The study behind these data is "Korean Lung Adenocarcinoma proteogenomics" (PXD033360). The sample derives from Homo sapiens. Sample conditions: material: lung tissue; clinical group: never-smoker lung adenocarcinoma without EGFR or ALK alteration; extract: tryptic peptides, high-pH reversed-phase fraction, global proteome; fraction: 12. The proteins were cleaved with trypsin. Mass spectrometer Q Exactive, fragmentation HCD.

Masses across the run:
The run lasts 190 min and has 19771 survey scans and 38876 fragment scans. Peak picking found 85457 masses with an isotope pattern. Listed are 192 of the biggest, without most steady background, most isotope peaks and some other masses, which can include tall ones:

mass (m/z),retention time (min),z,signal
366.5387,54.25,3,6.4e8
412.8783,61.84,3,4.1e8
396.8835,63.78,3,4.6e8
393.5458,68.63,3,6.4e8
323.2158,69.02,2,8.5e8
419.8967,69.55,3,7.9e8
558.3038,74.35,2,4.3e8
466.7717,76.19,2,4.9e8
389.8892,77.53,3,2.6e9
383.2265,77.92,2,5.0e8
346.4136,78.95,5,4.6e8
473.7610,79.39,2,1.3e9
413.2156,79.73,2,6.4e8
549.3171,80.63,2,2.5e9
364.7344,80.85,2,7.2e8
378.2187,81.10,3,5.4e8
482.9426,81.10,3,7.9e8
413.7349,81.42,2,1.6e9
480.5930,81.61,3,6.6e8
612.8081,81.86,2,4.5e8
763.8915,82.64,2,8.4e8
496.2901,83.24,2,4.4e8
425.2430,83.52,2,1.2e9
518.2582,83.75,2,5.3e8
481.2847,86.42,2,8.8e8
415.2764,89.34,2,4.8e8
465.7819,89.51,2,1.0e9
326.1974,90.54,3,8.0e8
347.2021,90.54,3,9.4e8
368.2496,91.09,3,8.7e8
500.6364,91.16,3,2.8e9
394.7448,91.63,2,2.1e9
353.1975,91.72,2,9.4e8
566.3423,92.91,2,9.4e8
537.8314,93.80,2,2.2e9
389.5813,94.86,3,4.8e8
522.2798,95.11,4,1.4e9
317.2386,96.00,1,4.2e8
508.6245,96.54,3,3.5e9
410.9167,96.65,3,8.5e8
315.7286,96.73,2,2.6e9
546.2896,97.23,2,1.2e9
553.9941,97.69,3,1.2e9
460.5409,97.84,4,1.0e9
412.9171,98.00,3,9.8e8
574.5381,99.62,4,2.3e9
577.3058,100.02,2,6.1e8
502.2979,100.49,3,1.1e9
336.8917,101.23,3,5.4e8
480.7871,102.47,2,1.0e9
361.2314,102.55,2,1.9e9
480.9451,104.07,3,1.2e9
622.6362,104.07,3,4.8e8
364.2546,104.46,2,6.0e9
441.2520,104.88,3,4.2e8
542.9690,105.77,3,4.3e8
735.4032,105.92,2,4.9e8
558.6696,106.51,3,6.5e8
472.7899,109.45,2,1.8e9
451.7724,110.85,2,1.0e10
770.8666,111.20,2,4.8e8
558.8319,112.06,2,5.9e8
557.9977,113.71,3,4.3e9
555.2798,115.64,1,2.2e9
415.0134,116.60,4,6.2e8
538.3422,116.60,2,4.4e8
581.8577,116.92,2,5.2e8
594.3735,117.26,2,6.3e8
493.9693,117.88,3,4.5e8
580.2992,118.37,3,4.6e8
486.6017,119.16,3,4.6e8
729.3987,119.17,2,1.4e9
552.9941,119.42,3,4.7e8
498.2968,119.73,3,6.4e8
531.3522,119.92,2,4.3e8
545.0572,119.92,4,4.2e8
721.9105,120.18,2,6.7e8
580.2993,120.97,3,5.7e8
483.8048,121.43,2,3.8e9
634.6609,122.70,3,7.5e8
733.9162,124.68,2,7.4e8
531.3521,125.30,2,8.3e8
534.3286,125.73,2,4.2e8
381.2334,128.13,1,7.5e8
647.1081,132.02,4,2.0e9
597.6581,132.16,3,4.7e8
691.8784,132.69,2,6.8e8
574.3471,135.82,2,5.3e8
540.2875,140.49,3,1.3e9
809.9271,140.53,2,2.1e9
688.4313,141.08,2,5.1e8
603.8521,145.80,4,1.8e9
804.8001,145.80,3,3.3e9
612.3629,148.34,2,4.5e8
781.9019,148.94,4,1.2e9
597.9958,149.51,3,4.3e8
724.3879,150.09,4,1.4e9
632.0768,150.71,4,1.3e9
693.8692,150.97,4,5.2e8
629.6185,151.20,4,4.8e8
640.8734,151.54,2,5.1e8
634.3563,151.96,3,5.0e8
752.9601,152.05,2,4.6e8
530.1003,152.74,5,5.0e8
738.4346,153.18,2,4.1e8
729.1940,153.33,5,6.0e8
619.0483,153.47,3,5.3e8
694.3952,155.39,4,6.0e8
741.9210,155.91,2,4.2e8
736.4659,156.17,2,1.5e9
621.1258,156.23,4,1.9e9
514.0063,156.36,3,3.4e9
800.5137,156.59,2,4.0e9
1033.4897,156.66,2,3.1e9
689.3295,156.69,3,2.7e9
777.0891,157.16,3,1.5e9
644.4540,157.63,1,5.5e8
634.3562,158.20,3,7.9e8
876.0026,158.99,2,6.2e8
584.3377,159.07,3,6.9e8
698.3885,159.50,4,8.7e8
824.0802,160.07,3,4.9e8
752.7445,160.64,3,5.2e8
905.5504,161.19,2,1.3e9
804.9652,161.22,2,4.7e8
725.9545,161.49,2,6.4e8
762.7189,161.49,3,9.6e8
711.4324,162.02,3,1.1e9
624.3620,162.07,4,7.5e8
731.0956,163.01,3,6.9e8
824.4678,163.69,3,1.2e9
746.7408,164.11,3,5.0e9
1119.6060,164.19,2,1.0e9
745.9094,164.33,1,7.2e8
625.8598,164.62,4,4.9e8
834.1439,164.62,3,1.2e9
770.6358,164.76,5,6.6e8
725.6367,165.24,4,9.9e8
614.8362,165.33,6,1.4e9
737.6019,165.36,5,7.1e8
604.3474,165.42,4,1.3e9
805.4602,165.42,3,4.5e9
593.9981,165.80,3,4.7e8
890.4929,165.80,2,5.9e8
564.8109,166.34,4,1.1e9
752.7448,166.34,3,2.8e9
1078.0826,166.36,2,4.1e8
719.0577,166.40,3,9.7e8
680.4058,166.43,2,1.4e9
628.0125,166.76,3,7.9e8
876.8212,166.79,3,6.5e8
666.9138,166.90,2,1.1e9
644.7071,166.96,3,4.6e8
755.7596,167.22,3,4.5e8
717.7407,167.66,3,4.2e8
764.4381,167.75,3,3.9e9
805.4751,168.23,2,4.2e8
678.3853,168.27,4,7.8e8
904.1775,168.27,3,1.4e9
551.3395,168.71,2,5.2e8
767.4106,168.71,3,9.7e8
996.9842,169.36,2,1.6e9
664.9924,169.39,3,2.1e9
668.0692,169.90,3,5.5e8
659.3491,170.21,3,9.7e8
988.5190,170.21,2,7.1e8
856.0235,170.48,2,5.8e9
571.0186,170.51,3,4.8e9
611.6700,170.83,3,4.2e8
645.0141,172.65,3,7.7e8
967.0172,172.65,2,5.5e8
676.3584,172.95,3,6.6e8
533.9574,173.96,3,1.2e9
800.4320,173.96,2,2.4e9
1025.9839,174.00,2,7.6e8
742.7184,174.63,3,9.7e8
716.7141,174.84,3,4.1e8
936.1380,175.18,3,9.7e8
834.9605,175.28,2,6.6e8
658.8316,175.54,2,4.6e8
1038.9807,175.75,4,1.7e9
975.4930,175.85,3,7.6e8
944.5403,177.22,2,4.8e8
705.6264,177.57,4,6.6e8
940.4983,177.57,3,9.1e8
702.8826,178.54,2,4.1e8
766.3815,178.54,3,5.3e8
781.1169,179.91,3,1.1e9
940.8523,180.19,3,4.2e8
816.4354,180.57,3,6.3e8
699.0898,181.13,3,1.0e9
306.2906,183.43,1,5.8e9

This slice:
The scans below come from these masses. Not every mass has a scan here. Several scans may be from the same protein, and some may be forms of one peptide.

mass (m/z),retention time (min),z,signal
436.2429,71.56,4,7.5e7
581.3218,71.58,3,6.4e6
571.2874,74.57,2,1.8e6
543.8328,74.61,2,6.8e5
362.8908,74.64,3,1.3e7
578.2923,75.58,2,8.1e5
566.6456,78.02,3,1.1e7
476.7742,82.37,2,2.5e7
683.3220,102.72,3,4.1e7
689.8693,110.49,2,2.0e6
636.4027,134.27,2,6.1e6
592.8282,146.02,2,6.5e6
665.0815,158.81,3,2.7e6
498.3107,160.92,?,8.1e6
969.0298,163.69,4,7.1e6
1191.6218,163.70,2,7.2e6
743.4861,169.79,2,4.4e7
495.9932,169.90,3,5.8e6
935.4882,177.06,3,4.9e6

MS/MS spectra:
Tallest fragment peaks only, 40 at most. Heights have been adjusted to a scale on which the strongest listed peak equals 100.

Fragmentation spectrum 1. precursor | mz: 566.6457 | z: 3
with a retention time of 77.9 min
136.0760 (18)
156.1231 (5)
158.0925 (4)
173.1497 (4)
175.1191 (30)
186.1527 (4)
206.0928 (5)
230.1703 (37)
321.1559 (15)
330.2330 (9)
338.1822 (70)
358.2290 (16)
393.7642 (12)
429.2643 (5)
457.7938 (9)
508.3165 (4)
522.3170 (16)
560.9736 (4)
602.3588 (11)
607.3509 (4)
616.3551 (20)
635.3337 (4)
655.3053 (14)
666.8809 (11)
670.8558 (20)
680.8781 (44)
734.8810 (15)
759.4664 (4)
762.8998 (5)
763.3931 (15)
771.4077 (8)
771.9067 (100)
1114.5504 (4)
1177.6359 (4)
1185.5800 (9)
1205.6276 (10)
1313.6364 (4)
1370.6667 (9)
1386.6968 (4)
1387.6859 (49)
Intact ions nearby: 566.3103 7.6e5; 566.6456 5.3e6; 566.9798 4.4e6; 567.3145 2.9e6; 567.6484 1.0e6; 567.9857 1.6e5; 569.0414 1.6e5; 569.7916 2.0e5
Peptide: (+229.16)-QAK(+229.16)QESTEYR
Confidence in the match: almost certain
Alternatives: nothing close
From: Vimentin (VIM, P08670)
Peak identities:
136.0760  imm Y
158.0925  y1-NH3
175.1191  y1
230.1703  whole tag
321.1559  y2-NH3
330.2330  a1
338.1822  y2
358.2290  b1
393.7642  b3(2+)
429.2643  b2
457.7938  b4(2+)
522.3170  b5(2+)
560.9736  p-NH3(3+)
607.3509  b7-H2O(2+)
616.3551  b7(2+)
635.3337  y8(2+)
655.3053  y5
670.8558  y9(2+)
680.8781  b8(2+)

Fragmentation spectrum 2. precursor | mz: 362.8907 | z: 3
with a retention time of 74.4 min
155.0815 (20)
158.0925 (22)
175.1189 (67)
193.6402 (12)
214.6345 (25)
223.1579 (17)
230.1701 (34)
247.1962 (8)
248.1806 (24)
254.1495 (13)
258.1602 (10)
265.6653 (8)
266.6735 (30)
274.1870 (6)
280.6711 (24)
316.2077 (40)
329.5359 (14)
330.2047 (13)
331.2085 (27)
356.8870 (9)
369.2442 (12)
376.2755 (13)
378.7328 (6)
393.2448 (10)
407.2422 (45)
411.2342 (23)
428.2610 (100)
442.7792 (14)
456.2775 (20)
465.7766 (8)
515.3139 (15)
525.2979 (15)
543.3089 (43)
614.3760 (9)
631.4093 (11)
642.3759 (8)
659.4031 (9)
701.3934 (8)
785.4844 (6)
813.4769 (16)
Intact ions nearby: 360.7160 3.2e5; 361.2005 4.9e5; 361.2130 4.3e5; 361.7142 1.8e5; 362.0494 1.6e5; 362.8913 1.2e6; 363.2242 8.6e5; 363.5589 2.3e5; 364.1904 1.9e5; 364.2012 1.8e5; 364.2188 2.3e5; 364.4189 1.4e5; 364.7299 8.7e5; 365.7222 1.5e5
Peptide: (+229.16)-RSSVPGVR
Confidence in the match: almost certain
Alternatives: nothing close
From: Vimentin (VIM, P08670)
Peak identities:
155.0815  PG internal
158.0925  y1-NH3
175.1189  y1
193.6402  b1(2+)
214.6345  y4(2+)
230.1701  whole tag
254.1495  VPG internal
274.1870  y2
280.6711  b3(2+)
330.2047  b4(2+)
331.2085  y3
356.8870  p-H2O(3+)
378.7328  b5(2+)
407.2422  b6(2+)
411.2342  y4-NH3
428.2610  y4
456.2775  b2-NH3
543.3089  b3-NH3
631.4093  a4
642.3759  b4-NH3
659.4031  b4
701.3934  y7
785.4844  a6
813.4769  b6

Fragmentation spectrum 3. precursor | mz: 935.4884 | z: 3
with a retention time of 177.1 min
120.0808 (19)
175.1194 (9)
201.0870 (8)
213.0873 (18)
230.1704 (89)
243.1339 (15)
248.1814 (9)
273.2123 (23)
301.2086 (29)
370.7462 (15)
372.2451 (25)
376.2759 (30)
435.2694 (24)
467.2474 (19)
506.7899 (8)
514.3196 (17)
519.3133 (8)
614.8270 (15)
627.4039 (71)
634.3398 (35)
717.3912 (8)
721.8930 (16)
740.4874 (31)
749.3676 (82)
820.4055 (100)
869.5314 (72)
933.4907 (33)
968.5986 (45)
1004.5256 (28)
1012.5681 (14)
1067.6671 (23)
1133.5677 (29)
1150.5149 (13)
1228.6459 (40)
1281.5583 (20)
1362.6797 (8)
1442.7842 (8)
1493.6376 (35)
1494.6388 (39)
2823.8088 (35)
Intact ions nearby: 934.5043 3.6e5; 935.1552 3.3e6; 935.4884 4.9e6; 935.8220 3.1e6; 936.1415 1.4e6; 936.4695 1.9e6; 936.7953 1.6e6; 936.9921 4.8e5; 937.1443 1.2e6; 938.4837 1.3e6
Peptide: (+229.16)-AGVGLLEVVLEPDMSC(+57.02)GEEAATAVR picked at isotope +2
Confidence in the match: highly likely
Alternatives: nothing close
From: Glutamyl-tRNA(Gln) amidotransferase subunit B, mitochondrial (GATB, O75879)
Peak identities:
175.1194  y1
230.1704  whole tag
273.2123  a1
301.2086  b1
514.3196  b4
627.4039  b5
717.3912  y7
740.4874  b6
869.5314  b7
968.5986  b8
1067.6671  b9
1150.5149  y11
1281.5583  y12
1493.6376  y14
1494.6388  y14 13C

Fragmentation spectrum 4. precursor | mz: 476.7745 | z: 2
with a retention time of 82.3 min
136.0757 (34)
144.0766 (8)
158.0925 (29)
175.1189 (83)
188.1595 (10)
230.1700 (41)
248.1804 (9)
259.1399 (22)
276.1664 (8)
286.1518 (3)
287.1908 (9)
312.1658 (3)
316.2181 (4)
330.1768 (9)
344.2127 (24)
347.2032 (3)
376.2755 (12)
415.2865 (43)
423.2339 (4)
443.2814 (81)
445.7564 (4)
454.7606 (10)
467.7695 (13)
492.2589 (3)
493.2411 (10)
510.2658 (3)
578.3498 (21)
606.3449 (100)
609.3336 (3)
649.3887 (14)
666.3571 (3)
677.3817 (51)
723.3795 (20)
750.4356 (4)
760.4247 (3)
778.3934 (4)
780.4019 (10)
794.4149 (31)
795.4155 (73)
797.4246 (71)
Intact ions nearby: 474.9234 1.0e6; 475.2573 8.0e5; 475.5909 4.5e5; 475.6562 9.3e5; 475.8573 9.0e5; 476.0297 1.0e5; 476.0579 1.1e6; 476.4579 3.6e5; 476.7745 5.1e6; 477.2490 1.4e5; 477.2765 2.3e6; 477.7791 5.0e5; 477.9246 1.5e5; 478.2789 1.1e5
Peptide: (+229.16)-GGVYATR
Confidence in the match: almost certain
Alternatives: nothing close
From: Vimentin (VIM, P08670)
Peak identities:
136.0757  imm Y
158.0925  y1-NH3
175.1189  y1
230.1700  whole tag
259.1399  y2-NH3
276.1664  y2
287.1908  b1
316.2181  a2
330.1768  y3-NH3
344.2127  b2
347.2032  y3
415.2865  a3
443.2814  b3
467.7695  p-H2O(2+)
492.2589  y4-H2O
493.2411  y4-NH3
510.2658  y4
578.3498  a4
606.3449  b4
609.3336  y5
649.3887  a5
666.3571  y6
677.3817  b5
760.4247  b6-H2O

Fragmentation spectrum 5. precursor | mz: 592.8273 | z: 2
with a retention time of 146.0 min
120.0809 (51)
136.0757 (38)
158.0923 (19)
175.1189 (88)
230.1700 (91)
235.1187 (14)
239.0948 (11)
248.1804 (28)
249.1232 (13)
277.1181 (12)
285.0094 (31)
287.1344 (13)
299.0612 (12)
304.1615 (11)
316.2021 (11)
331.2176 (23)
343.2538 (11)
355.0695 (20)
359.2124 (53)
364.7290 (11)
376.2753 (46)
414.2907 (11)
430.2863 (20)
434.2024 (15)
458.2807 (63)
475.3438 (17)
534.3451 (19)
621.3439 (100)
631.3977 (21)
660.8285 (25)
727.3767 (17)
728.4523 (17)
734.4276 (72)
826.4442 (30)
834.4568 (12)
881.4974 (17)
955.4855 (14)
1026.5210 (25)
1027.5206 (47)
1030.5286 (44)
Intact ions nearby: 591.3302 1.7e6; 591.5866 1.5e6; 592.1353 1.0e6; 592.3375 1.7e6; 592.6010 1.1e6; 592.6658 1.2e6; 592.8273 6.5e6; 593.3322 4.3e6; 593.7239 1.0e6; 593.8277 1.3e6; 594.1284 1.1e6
Peptide: (+229.16)-EVYLFER
Confidence in the match: almost certain
Alternatives: nothing close
From: Vacuolar protein sorting-associated protein 45 (VPS45, Q9NRW7)
Peak identities:
120.0809  imm F
136.0757  imm Y
158.0923  y1-NH3
175.1189  y1
230.1700  whole tag
249.1232  FE-CO internal
277.1181  FE internal
287.1344  y2-NH3
304.1615  y2
331.2176  a1
359.2124  b1
430.2863  a2
434.2024  y3-NH3
458.2807  b2
621.3439  b3
727.3767  y5
734.4276  b4
826.4442  y6
881.4974  b5

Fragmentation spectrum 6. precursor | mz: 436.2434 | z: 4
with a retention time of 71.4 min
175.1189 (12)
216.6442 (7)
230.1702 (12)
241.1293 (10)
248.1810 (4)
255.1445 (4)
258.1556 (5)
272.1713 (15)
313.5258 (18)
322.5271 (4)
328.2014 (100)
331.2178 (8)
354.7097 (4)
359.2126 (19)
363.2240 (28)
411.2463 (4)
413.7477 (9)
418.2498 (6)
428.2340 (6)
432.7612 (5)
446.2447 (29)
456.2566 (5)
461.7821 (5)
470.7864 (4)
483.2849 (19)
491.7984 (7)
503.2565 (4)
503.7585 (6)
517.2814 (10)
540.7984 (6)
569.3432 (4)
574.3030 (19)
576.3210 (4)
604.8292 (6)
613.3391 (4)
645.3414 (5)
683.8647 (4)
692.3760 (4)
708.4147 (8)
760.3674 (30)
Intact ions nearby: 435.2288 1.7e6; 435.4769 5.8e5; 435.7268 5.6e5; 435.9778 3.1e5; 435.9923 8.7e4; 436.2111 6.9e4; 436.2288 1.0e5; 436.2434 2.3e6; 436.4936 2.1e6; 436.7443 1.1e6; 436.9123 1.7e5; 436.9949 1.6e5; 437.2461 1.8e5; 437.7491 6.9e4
Peptide: (+229.16)-ESAGADTRPTVRPR
Confidence in the match: almost certain
Alternatives: nothing close
From: NADH dehydrogenase [ubiquinone] iron-sulfur protein 3, mitochondrial (NDUFS3, O75489)
Peak identities:
175.1189  y1
230.1702  whole tag
255.1445  y2-NH3
258.1556  TR internal
272.1713  y2
328.2014  y8(3+)
331.2178  a1
354.7097  y6-NH3(2+)
359.2126  b1
363.2240  y6(2+)
411.2463  y3-NH3
418.2498  a2
428.2340  b2-H2O
432.7612  y7-NH3(2+)
446.2447  b2
456.2566  TRPT internal
483.2849  y8-NH3(2+)
491.7984  y8(2+)
517.2814  b3
540.7984  y9-NH3(2+)
574.3030  b4
576.3210  y10-NH3(2+)
604.8292  y11-NH3(2+)
613.3391  y11(2+)
645.3414  b5
683.8647  y13-NH3(2+)
692.3760  y13(2+)
708.4147  y6-NH3
760.3674  b6

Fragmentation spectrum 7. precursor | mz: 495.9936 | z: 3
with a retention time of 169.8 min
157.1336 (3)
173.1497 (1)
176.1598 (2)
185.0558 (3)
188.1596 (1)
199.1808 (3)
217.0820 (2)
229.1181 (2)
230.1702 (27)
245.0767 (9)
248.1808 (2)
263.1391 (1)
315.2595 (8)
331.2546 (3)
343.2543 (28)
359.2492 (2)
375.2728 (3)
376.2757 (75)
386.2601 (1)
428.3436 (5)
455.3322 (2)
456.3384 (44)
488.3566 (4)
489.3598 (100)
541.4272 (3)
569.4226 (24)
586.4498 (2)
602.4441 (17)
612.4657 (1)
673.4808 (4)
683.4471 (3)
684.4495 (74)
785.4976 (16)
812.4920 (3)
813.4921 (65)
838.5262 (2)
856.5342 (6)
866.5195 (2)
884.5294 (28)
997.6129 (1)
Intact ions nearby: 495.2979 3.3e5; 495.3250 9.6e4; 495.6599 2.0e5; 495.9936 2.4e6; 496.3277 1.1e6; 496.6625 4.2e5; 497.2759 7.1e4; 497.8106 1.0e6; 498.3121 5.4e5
Peptide: (+229.16)-LLIDEAILK(+229.16)
Confidence in the match: almost certain
Alternatives: nothing close
From: Serine--tRNA ligase, cytoplasmic (SARS1, P49591)
Peak identities:
217.0820  DE-CO internal
229.1181  ID internal
230.1702  whole tag
245.0767  DE internal
315.2595  a1
343.2543  b1
359.2492  y1-NH3
376.2757  y1
428.3436  a2
456.3384  b2
489.3598  y2
541.4272  a3
569.4226  b3
602.4441  y3
673.4808  y4
684.4495  b4
785.4976  y5-NH3
813.4921  b5
856.5342  a6
866.5195  b6-H2O
884.5294  b6
997.6129  b7

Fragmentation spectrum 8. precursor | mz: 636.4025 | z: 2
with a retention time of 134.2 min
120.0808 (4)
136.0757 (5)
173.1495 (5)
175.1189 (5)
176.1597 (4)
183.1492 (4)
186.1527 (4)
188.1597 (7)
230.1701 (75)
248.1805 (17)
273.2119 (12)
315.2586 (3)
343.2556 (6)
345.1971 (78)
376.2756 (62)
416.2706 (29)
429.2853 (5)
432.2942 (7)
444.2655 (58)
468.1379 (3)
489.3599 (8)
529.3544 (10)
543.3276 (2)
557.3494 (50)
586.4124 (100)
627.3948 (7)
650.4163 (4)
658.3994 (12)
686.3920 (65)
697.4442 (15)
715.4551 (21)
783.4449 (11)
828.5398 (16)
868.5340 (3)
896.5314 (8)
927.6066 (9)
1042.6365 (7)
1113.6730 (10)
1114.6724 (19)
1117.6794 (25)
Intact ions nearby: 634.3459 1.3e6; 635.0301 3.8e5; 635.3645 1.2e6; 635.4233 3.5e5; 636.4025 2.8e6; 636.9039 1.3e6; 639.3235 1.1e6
Peptide: (+229.16)-DVIEPIK(+229.16)
Confidence in the match: almost certain
Alternatives: nothing close
From: Methylenetetrahydrofolate reductase (NADPH) (MTHFR, P42898)
Peak identities:
230.1701  whole tag
345.1971  b1
376.2756  y1
416.2706  a2
444.2655  b2
489.3599  y2
529.3544  a3
557.3494  b3
586.4124  y3
627.3948  p-H2O(2+)
658.3994  a4
686.3920  b4
697.4442  y4-H2O
715.4551  y4
783.4449  b5
828.5398  y5
868.5340  a6
896.5314  b6
927.6066  y6

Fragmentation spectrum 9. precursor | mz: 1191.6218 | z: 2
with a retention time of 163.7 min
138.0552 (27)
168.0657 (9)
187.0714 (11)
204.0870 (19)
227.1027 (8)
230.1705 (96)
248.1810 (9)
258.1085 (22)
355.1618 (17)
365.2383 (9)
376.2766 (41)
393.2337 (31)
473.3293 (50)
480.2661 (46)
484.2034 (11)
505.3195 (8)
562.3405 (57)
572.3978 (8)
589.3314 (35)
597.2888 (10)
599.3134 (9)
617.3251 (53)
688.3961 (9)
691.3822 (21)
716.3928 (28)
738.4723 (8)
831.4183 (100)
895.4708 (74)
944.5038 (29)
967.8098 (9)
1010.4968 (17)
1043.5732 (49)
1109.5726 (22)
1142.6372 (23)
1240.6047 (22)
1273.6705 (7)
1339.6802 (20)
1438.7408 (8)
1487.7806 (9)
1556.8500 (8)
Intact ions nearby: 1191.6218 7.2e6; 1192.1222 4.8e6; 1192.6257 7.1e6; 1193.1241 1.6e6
Peptide: (+229.16)-YSHVDLVVMVDGFEGEK(+229.16)
Confidence in the match: almost certain
Alternatives: nothing close
From: Serine--tRNA ligase, cytoplasmic (SARS1, P49591)
Peak identities:
187.0714  EG internal
230.1705  whole tag
365.2383  a1
376.2766  y1
393.2337  b1
480.2661  b2
505.3195  y2
562.3405  y3
589.3314  a3
599.3134  b3-H2O
617.3251  b3
688.3961  a4
691.3822  y4
716.3928  b4
831.4183  b5
895.4708  y6
944.5038  b6
1010.4968  y7
1043.5732  b7
1109.5726  y8
1142.6372  b8
1240.6047  y9
1273.6705  b9
1339.6802  y10
1438.7408  y11
1487.7806  b11

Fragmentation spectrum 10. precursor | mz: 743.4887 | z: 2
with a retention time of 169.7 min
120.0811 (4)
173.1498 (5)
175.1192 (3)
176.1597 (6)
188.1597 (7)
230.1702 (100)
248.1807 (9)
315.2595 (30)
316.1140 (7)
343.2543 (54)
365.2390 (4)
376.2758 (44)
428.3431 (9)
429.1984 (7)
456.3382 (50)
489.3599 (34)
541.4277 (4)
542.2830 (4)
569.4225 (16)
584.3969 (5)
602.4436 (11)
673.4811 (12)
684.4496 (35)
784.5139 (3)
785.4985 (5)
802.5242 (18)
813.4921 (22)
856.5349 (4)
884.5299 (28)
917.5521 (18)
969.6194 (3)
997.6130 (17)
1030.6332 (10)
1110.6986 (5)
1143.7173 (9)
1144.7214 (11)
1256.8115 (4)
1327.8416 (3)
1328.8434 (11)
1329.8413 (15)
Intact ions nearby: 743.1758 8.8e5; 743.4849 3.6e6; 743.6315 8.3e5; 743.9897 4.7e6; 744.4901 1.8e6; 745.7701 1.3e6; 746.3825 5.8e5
The same neutral mass as scan 7, at another charge and at about the same time. Recurring here: scan 7's b4, b5, b6, b7, y1, y2, y3 and y4.
Peptide: (+229.16)-LLIDEAILK(+229.16)
Confidence in the match: almost certain
Alternatives: nothing close
From: Serine--tRNA ligase, cytoplasmic (SARS1, P49591)
Peak identities:
230.1702  whole tag
315.2595  a1
316.1140  DEA internal
343.2543  b1
376.2758  y1
428.3431  a2
429.1984  IDEA internal
456.3382  b2
489.3599  y2
541.4277  a3
569.4225  b3
602.4436  y3
673.4811  y4
684.4496  b4
784.5139  y5-H2O
785.4985  y5-NH3
802.5242  y5
813.4921  b5
856.5349  a6
884.5299  b6
917.5521  y6
969.6194  a7
997.6130  b7
1030.6332  y7
1110.6986  b8
1143.7173  y8
1144.7214  y8 13C

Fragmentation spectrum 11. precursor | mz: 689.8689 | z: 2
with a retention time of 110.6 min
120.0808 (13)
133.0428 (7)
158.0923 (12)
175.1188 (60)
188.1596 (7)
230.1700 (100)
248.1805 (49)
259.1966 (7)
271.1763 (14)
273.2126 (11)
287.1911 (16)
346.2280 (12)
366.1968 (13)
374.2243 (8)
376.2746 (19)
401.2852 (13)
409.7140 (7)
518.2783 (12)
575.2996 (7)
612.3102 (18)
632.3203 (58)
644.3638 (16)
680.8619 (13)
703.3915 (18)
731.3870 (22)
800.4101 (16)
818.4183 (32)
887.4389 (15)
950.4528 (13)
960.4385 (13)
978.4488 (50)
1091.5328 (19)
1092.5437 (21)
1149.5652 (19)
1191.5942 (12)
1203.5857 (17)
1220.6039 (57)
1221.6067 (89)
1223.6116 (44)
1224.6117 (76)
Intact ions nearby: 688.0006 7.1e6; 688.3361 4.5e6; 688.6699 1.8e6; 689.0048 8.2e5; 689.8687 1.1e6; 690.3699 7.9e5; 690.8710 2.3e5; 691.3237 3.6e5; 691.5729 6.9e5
Peptide: (+229.16)-GSSGGGVSC(+57.02)IIR
Confidence in the match: almost certain
Alternatives: nothing close
From: Butyrophilin subfamily 3 member A3 (BTN3A3, O00478)
Peak identities:
133.0428  imm C(cam)
158.0923  y1-NH3
175.1188  y1
230.1700  whole tag
259.1966  a1
271.1763  y2-NH3
287.1911  b1
346.2280  a2
374.2243  b2
401.2852  y3
518.2783  b4
575.2996  b5
632.3203  b6
680.8619  p-H2O(2+)
703.3915  a7
731.3870  b7
800.4101  b8-H2O
818.4183  b8
950.4528  a9
960.4385  b9-H2O
978.4488  b9
1091.5328  b10
1092.5437  y11

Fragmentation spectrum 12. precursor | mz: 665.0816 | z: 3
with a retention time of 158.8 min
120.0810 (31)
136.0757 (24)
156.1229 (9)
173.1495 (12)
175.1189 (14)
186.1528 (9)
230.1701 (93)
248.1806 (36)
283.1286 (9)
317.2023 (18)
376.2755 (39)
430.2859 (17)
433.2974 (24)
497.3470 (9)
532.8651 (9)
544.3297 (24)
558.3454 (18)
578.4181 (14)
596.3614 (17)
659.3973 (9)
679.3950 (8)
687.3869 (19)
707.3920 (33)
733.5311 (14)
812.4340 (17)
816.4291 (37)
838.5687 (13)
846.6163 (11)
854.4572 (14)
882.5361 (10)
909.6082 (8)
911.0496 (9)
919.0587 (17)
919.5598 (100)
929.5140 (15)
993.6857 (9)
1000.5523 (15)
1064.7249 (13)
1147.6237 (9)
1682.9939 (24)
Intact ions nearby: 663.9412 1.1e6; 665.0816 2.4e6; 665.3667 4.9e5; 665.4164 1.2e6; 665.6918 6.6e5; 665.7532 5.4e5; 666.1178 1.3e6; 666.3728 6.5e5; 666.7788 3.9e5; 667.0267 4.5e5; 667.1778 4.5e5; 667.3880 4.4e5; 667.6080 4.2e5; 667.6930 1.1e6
Peptide: (+229.16)-SLQEEIAFLK(+229.16)K(+229.16)
Confidence in the match: almost certain
Alternatives: nothing close
From: Vimentin (VIM, P08670)
Peak identities:
120.0810  imm F
230.1701  whole tag
317.2023  b1
376.2755  y1
430.2859  b2
497.3470  y4(2+)
532.8651  y5(2+)
558.3454  b3
659.3973  a4
687.3869  b4
733.5311  y2
816.4291  b5
846.6163  y3
929.5140  b6
993.6857  y4
1000.5523  b7
1064.7249  y5
1147.6237  b8

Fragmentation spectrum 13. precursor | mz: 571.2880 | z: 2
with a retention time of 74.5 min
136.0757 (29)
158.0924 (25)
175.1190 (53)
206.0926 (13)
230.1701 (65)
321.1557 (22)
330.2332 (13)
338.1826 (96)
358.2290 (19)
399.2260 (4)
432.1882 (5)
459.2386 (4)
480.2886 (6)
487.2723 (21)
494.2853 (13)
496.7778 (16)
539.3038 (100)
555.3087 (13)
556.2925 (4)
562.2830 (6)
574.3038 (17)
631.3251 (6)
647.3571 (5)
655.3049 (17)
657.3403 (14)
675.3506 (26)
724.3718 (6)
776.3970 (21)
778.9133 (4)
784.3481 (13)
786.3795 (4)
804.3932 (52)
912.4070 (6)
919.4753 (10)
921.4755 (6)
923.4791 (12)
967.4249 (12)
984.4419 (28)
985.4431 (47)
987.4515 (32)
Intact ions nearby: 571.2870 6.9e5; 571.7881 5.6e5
Against scan 1, this peptide measures about 556.35 Da lighter. The peaks in common include that scan's b1, y1, y2 and y5.
Peptide: (+229.16)-QESTEYR
Confidence in the match: almost certain
Alternatives: nothing close
From: Vimentin (VIM, P08670)
Peak identities:
136.0757  imm Y
158.0924  y1-NH3
175.1190  y1
230.1701  whole tag
321.1557  y2-NH3
330.2332  a1
338.1826  y2
358.2290  b1
487.2723  b2
556.2925  b3-H2O
562.2830  p-H2O(2+)
574.3038  b3
647.3571  a4
655.3049  y5
657.3403  b4-H2O
675.3506  b4
776.3970  a5
784.3481  y6
786.3795  b5-H2O
804.3932  b5

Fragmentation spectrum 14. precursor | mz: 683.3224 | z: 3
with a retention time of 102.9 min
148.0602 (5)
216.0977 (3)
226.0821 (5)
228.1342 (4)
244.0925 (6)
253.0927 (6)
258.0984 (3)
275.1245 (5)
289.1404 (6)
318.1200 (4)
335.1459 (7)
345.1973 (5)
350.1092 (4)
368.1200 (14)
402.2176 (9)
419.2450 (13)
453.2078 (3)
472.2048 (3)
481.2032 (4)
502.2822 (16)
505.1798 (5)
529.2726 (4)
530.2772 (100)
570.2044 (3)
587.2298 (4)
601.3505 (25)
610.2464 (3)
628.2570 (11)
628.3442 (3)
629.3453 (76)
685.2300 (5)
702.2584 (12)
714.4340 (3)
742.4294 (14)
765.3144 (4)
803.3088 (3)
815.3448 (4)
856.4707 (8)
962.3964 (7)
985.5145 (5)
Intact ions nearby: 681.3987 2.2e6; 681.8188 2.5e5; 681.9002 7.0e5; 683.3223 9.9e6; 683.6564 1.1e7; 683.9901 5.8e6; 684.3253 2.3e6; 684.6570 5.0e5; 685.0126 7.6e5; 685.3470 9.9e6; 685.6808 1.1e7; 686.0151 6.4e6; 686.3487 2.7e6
Peptide: (+229.16)-DGQVINETS(-18.01)QHHDDLE
Confidence in the match: highly likely
Alternatives: nothing close
From: Vimentin (VIM, P08670)
Peak identities:
148.0602  y1
216.0977  NE-CO internal
226.0821  NE-H2O internal
228.1342  QV internal
244.0925  NE internal
253.0927  HD internal
275.1245  HH internal
335.1459  S(-18.01)QH internal
345.1973  b1
368.1200  HDD internal
402.2176  b2
472.2048  S(-18.01)QHH internal
481.2032  HDDL internal
502.2822  a3
505.1798  HHDD internal
530.2772  b3
601.3505  a4
610.2464  y5-H2O
628.2570  y5
629.3453  b4
714.4340  a5
742.4294  b5
765.3144  y6
856.4707  b6
962.3964  y8
985.5145  b7

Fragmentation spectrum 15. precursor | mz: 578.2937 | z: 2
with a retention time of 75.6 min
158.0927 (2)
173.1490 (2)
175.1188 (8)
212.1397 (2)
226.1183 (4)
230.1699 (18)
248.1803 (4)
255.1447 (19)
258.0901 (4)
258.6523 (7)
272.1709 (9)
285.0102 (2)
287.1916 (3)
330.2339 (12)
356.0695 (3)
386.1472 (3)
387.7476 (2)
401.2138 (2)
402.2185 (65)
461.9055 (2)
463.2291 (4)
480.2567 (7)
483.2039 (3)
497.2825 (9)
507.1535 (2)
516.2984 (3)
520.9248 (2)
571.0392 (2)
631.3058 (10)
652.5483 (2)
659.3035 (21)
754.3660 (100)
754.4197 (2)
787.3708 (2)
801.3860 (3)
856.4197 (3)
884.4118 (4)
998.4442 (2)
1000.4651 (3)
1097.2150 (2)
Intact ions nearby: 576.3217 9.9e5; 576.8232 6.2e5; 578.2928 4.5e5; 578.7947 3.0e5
Peptide: (+229.16)-GDPC(+57.02)PQPR
Confidence in the match: almost certain
Alternatives: nothing close
From: Dual oxidase 1 (DUOX1, Q9NRD9)
Peak identities:
158.0927  y1-NH3
175.1188  y1
226.1183  PQ internal
230.1699  whole tag
255.1447  y2-NH3
258.0901  PC(+57.02) internal
272.1709  y2
287.1916  b1
386.1472  C(+57.02)PQ internal
402.2185  b2
480.2567  y4-NH3
483.2039  PC(+57.02)PQ internal
497.2825  y4
631.3058  a4
659.3035  b4
754.3660  y6
856.4197  a6
884.4118  b6

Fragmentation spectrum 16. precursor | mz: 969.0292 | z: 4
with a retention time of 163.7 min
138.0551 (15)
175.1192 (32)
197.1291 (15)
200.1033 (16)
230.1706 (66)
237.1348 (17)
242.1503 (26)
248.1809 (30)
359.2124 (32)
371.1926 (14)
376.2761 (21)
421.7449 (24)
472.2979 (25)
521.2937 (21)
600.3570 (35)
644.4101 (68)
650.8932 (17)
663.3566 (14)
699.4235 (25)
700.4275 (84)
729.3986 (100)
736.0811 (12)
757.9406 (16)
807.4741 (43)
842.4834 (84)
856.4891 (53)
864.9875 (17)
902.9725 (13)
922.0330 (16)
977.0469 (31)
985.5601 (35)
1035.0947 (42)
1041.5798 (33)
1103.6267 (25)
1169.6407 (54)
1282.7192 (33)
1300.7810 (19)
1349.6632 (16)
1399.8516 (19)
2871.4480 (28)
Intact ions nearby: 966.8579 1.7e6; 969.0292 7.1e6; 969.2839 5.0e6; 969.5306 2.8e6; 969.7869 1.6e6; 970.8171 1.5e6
Peptide: (+229.16)-EIQELQAQIQEQHVQIDVDVSK(+229.16)PDLTAALR
Confidence in the match: almost certain
Alternatives: nothing close
From: Vimentin (VIM, P08670)
Peak identities:
175.1192  y1
200.1033  QA internal
230.1706  whole tag
237.1348  HV internal
242.1503  IQ internal
359.2124  b1
371.1926  IQE internal
472.2979  b2
600.3570  b3
644.4101  y6
650.8932  y10(2+)
700.4275  y11(2+)
729.3986  b4
736.0811  y18(3+)
757.9406  y12(2+)
807.4741  y13(2+)
842.4834  b5
856.4891  y8
864.9875  y14(2+)
902.9725  b13(2+)
977.0469  y16-NH3(2+)
985.5601  y16(2+)
1035.0947  y17(2+)
1041.5798  b7
1103.6267  y18(2+)
1169.6407  b8
1282.7192  b9
1300.7810  y10
1399.8516  y11

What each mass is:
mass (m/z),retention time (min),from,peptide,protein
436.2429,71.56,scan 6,(+229.16)-ESAGADTRPTVRPR,NDUFS3
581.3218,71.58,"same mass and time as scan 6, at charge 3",(+229.16)-ESAGADTRPTVRPR,NDUFS3
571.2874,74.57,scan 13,(+229.16)-QESTEYR,VIM
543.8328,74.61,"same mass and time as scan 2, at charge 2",(+229.16)-RSSVPGVR,VIM
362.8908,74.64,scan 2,(+229.16)-RSSVPGVR,VIM
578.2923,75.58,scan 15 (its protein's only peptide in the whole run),(+229.16)-GDPC(+57.02)PQPR,DUOX1 (rests on one peptide)
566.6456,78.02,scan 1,(+229.16)-QAK(+229.16)QESTEYR,VIM
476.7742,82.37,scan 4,(+229.16)-GGVYATR,VIM
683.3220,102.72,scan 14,(+229.16)-DGQVINETS(-18.01)QHHDDLE,VIM
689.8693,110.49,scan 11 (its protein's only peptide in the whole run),(+229.16)-GSSGGGVSC(+57.02)IIR,BTN3A3 (rests on one peptide)
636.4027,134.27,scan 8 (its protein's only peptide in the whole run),(+229.16)-DVIEPIK(+229.16),MTHFR (rests on one peptide)
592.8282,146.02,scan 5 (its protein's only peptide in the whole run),(+229.16)-EVYLFER,VPS45 (rests on one peptide)
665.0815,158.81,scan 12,(+229.16)-SLQEEIAFLK(+229.16)K(+229.16),VIM
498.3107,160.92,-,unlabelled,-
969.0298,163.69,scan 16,(+229.16)-EIQELQAQIQEQHVQIDVDVSK(+229.16)PDLTAALR,VIM
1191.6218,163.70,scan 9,(+229.16)-YSHVDLVVMVDGFEGEK(+229.16),SARS1
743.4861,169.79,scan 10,(+229.16)-LLIDEAILK(+229.16),SARS1
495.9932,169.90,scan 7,(+229.16)-LLIDEAILK(+229.16),SARS1
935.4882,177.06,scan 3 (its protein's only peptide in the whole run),(+229.16)-AGVGLLEVVLEPDMSC(+57.02)GEEAATAVR picked at isotope +2,GATB (rests on one peptide)

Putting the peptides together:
- Scans 1, 2, 4, 12, 13, 14 and 16: 7 peptides of Vimentin (VIM, P08670). These scans cover residues 58-64, 71-78, 226-236, 241-270, 311-320 and 451-466 of its 466 residues.
- Scans 7, 9 and 10: 2 peptides of Serine--tRNA ligase, cytoplasmic (SARS1, P49591). These scans cover residues 108-116 and 168-184 of its 514 residues.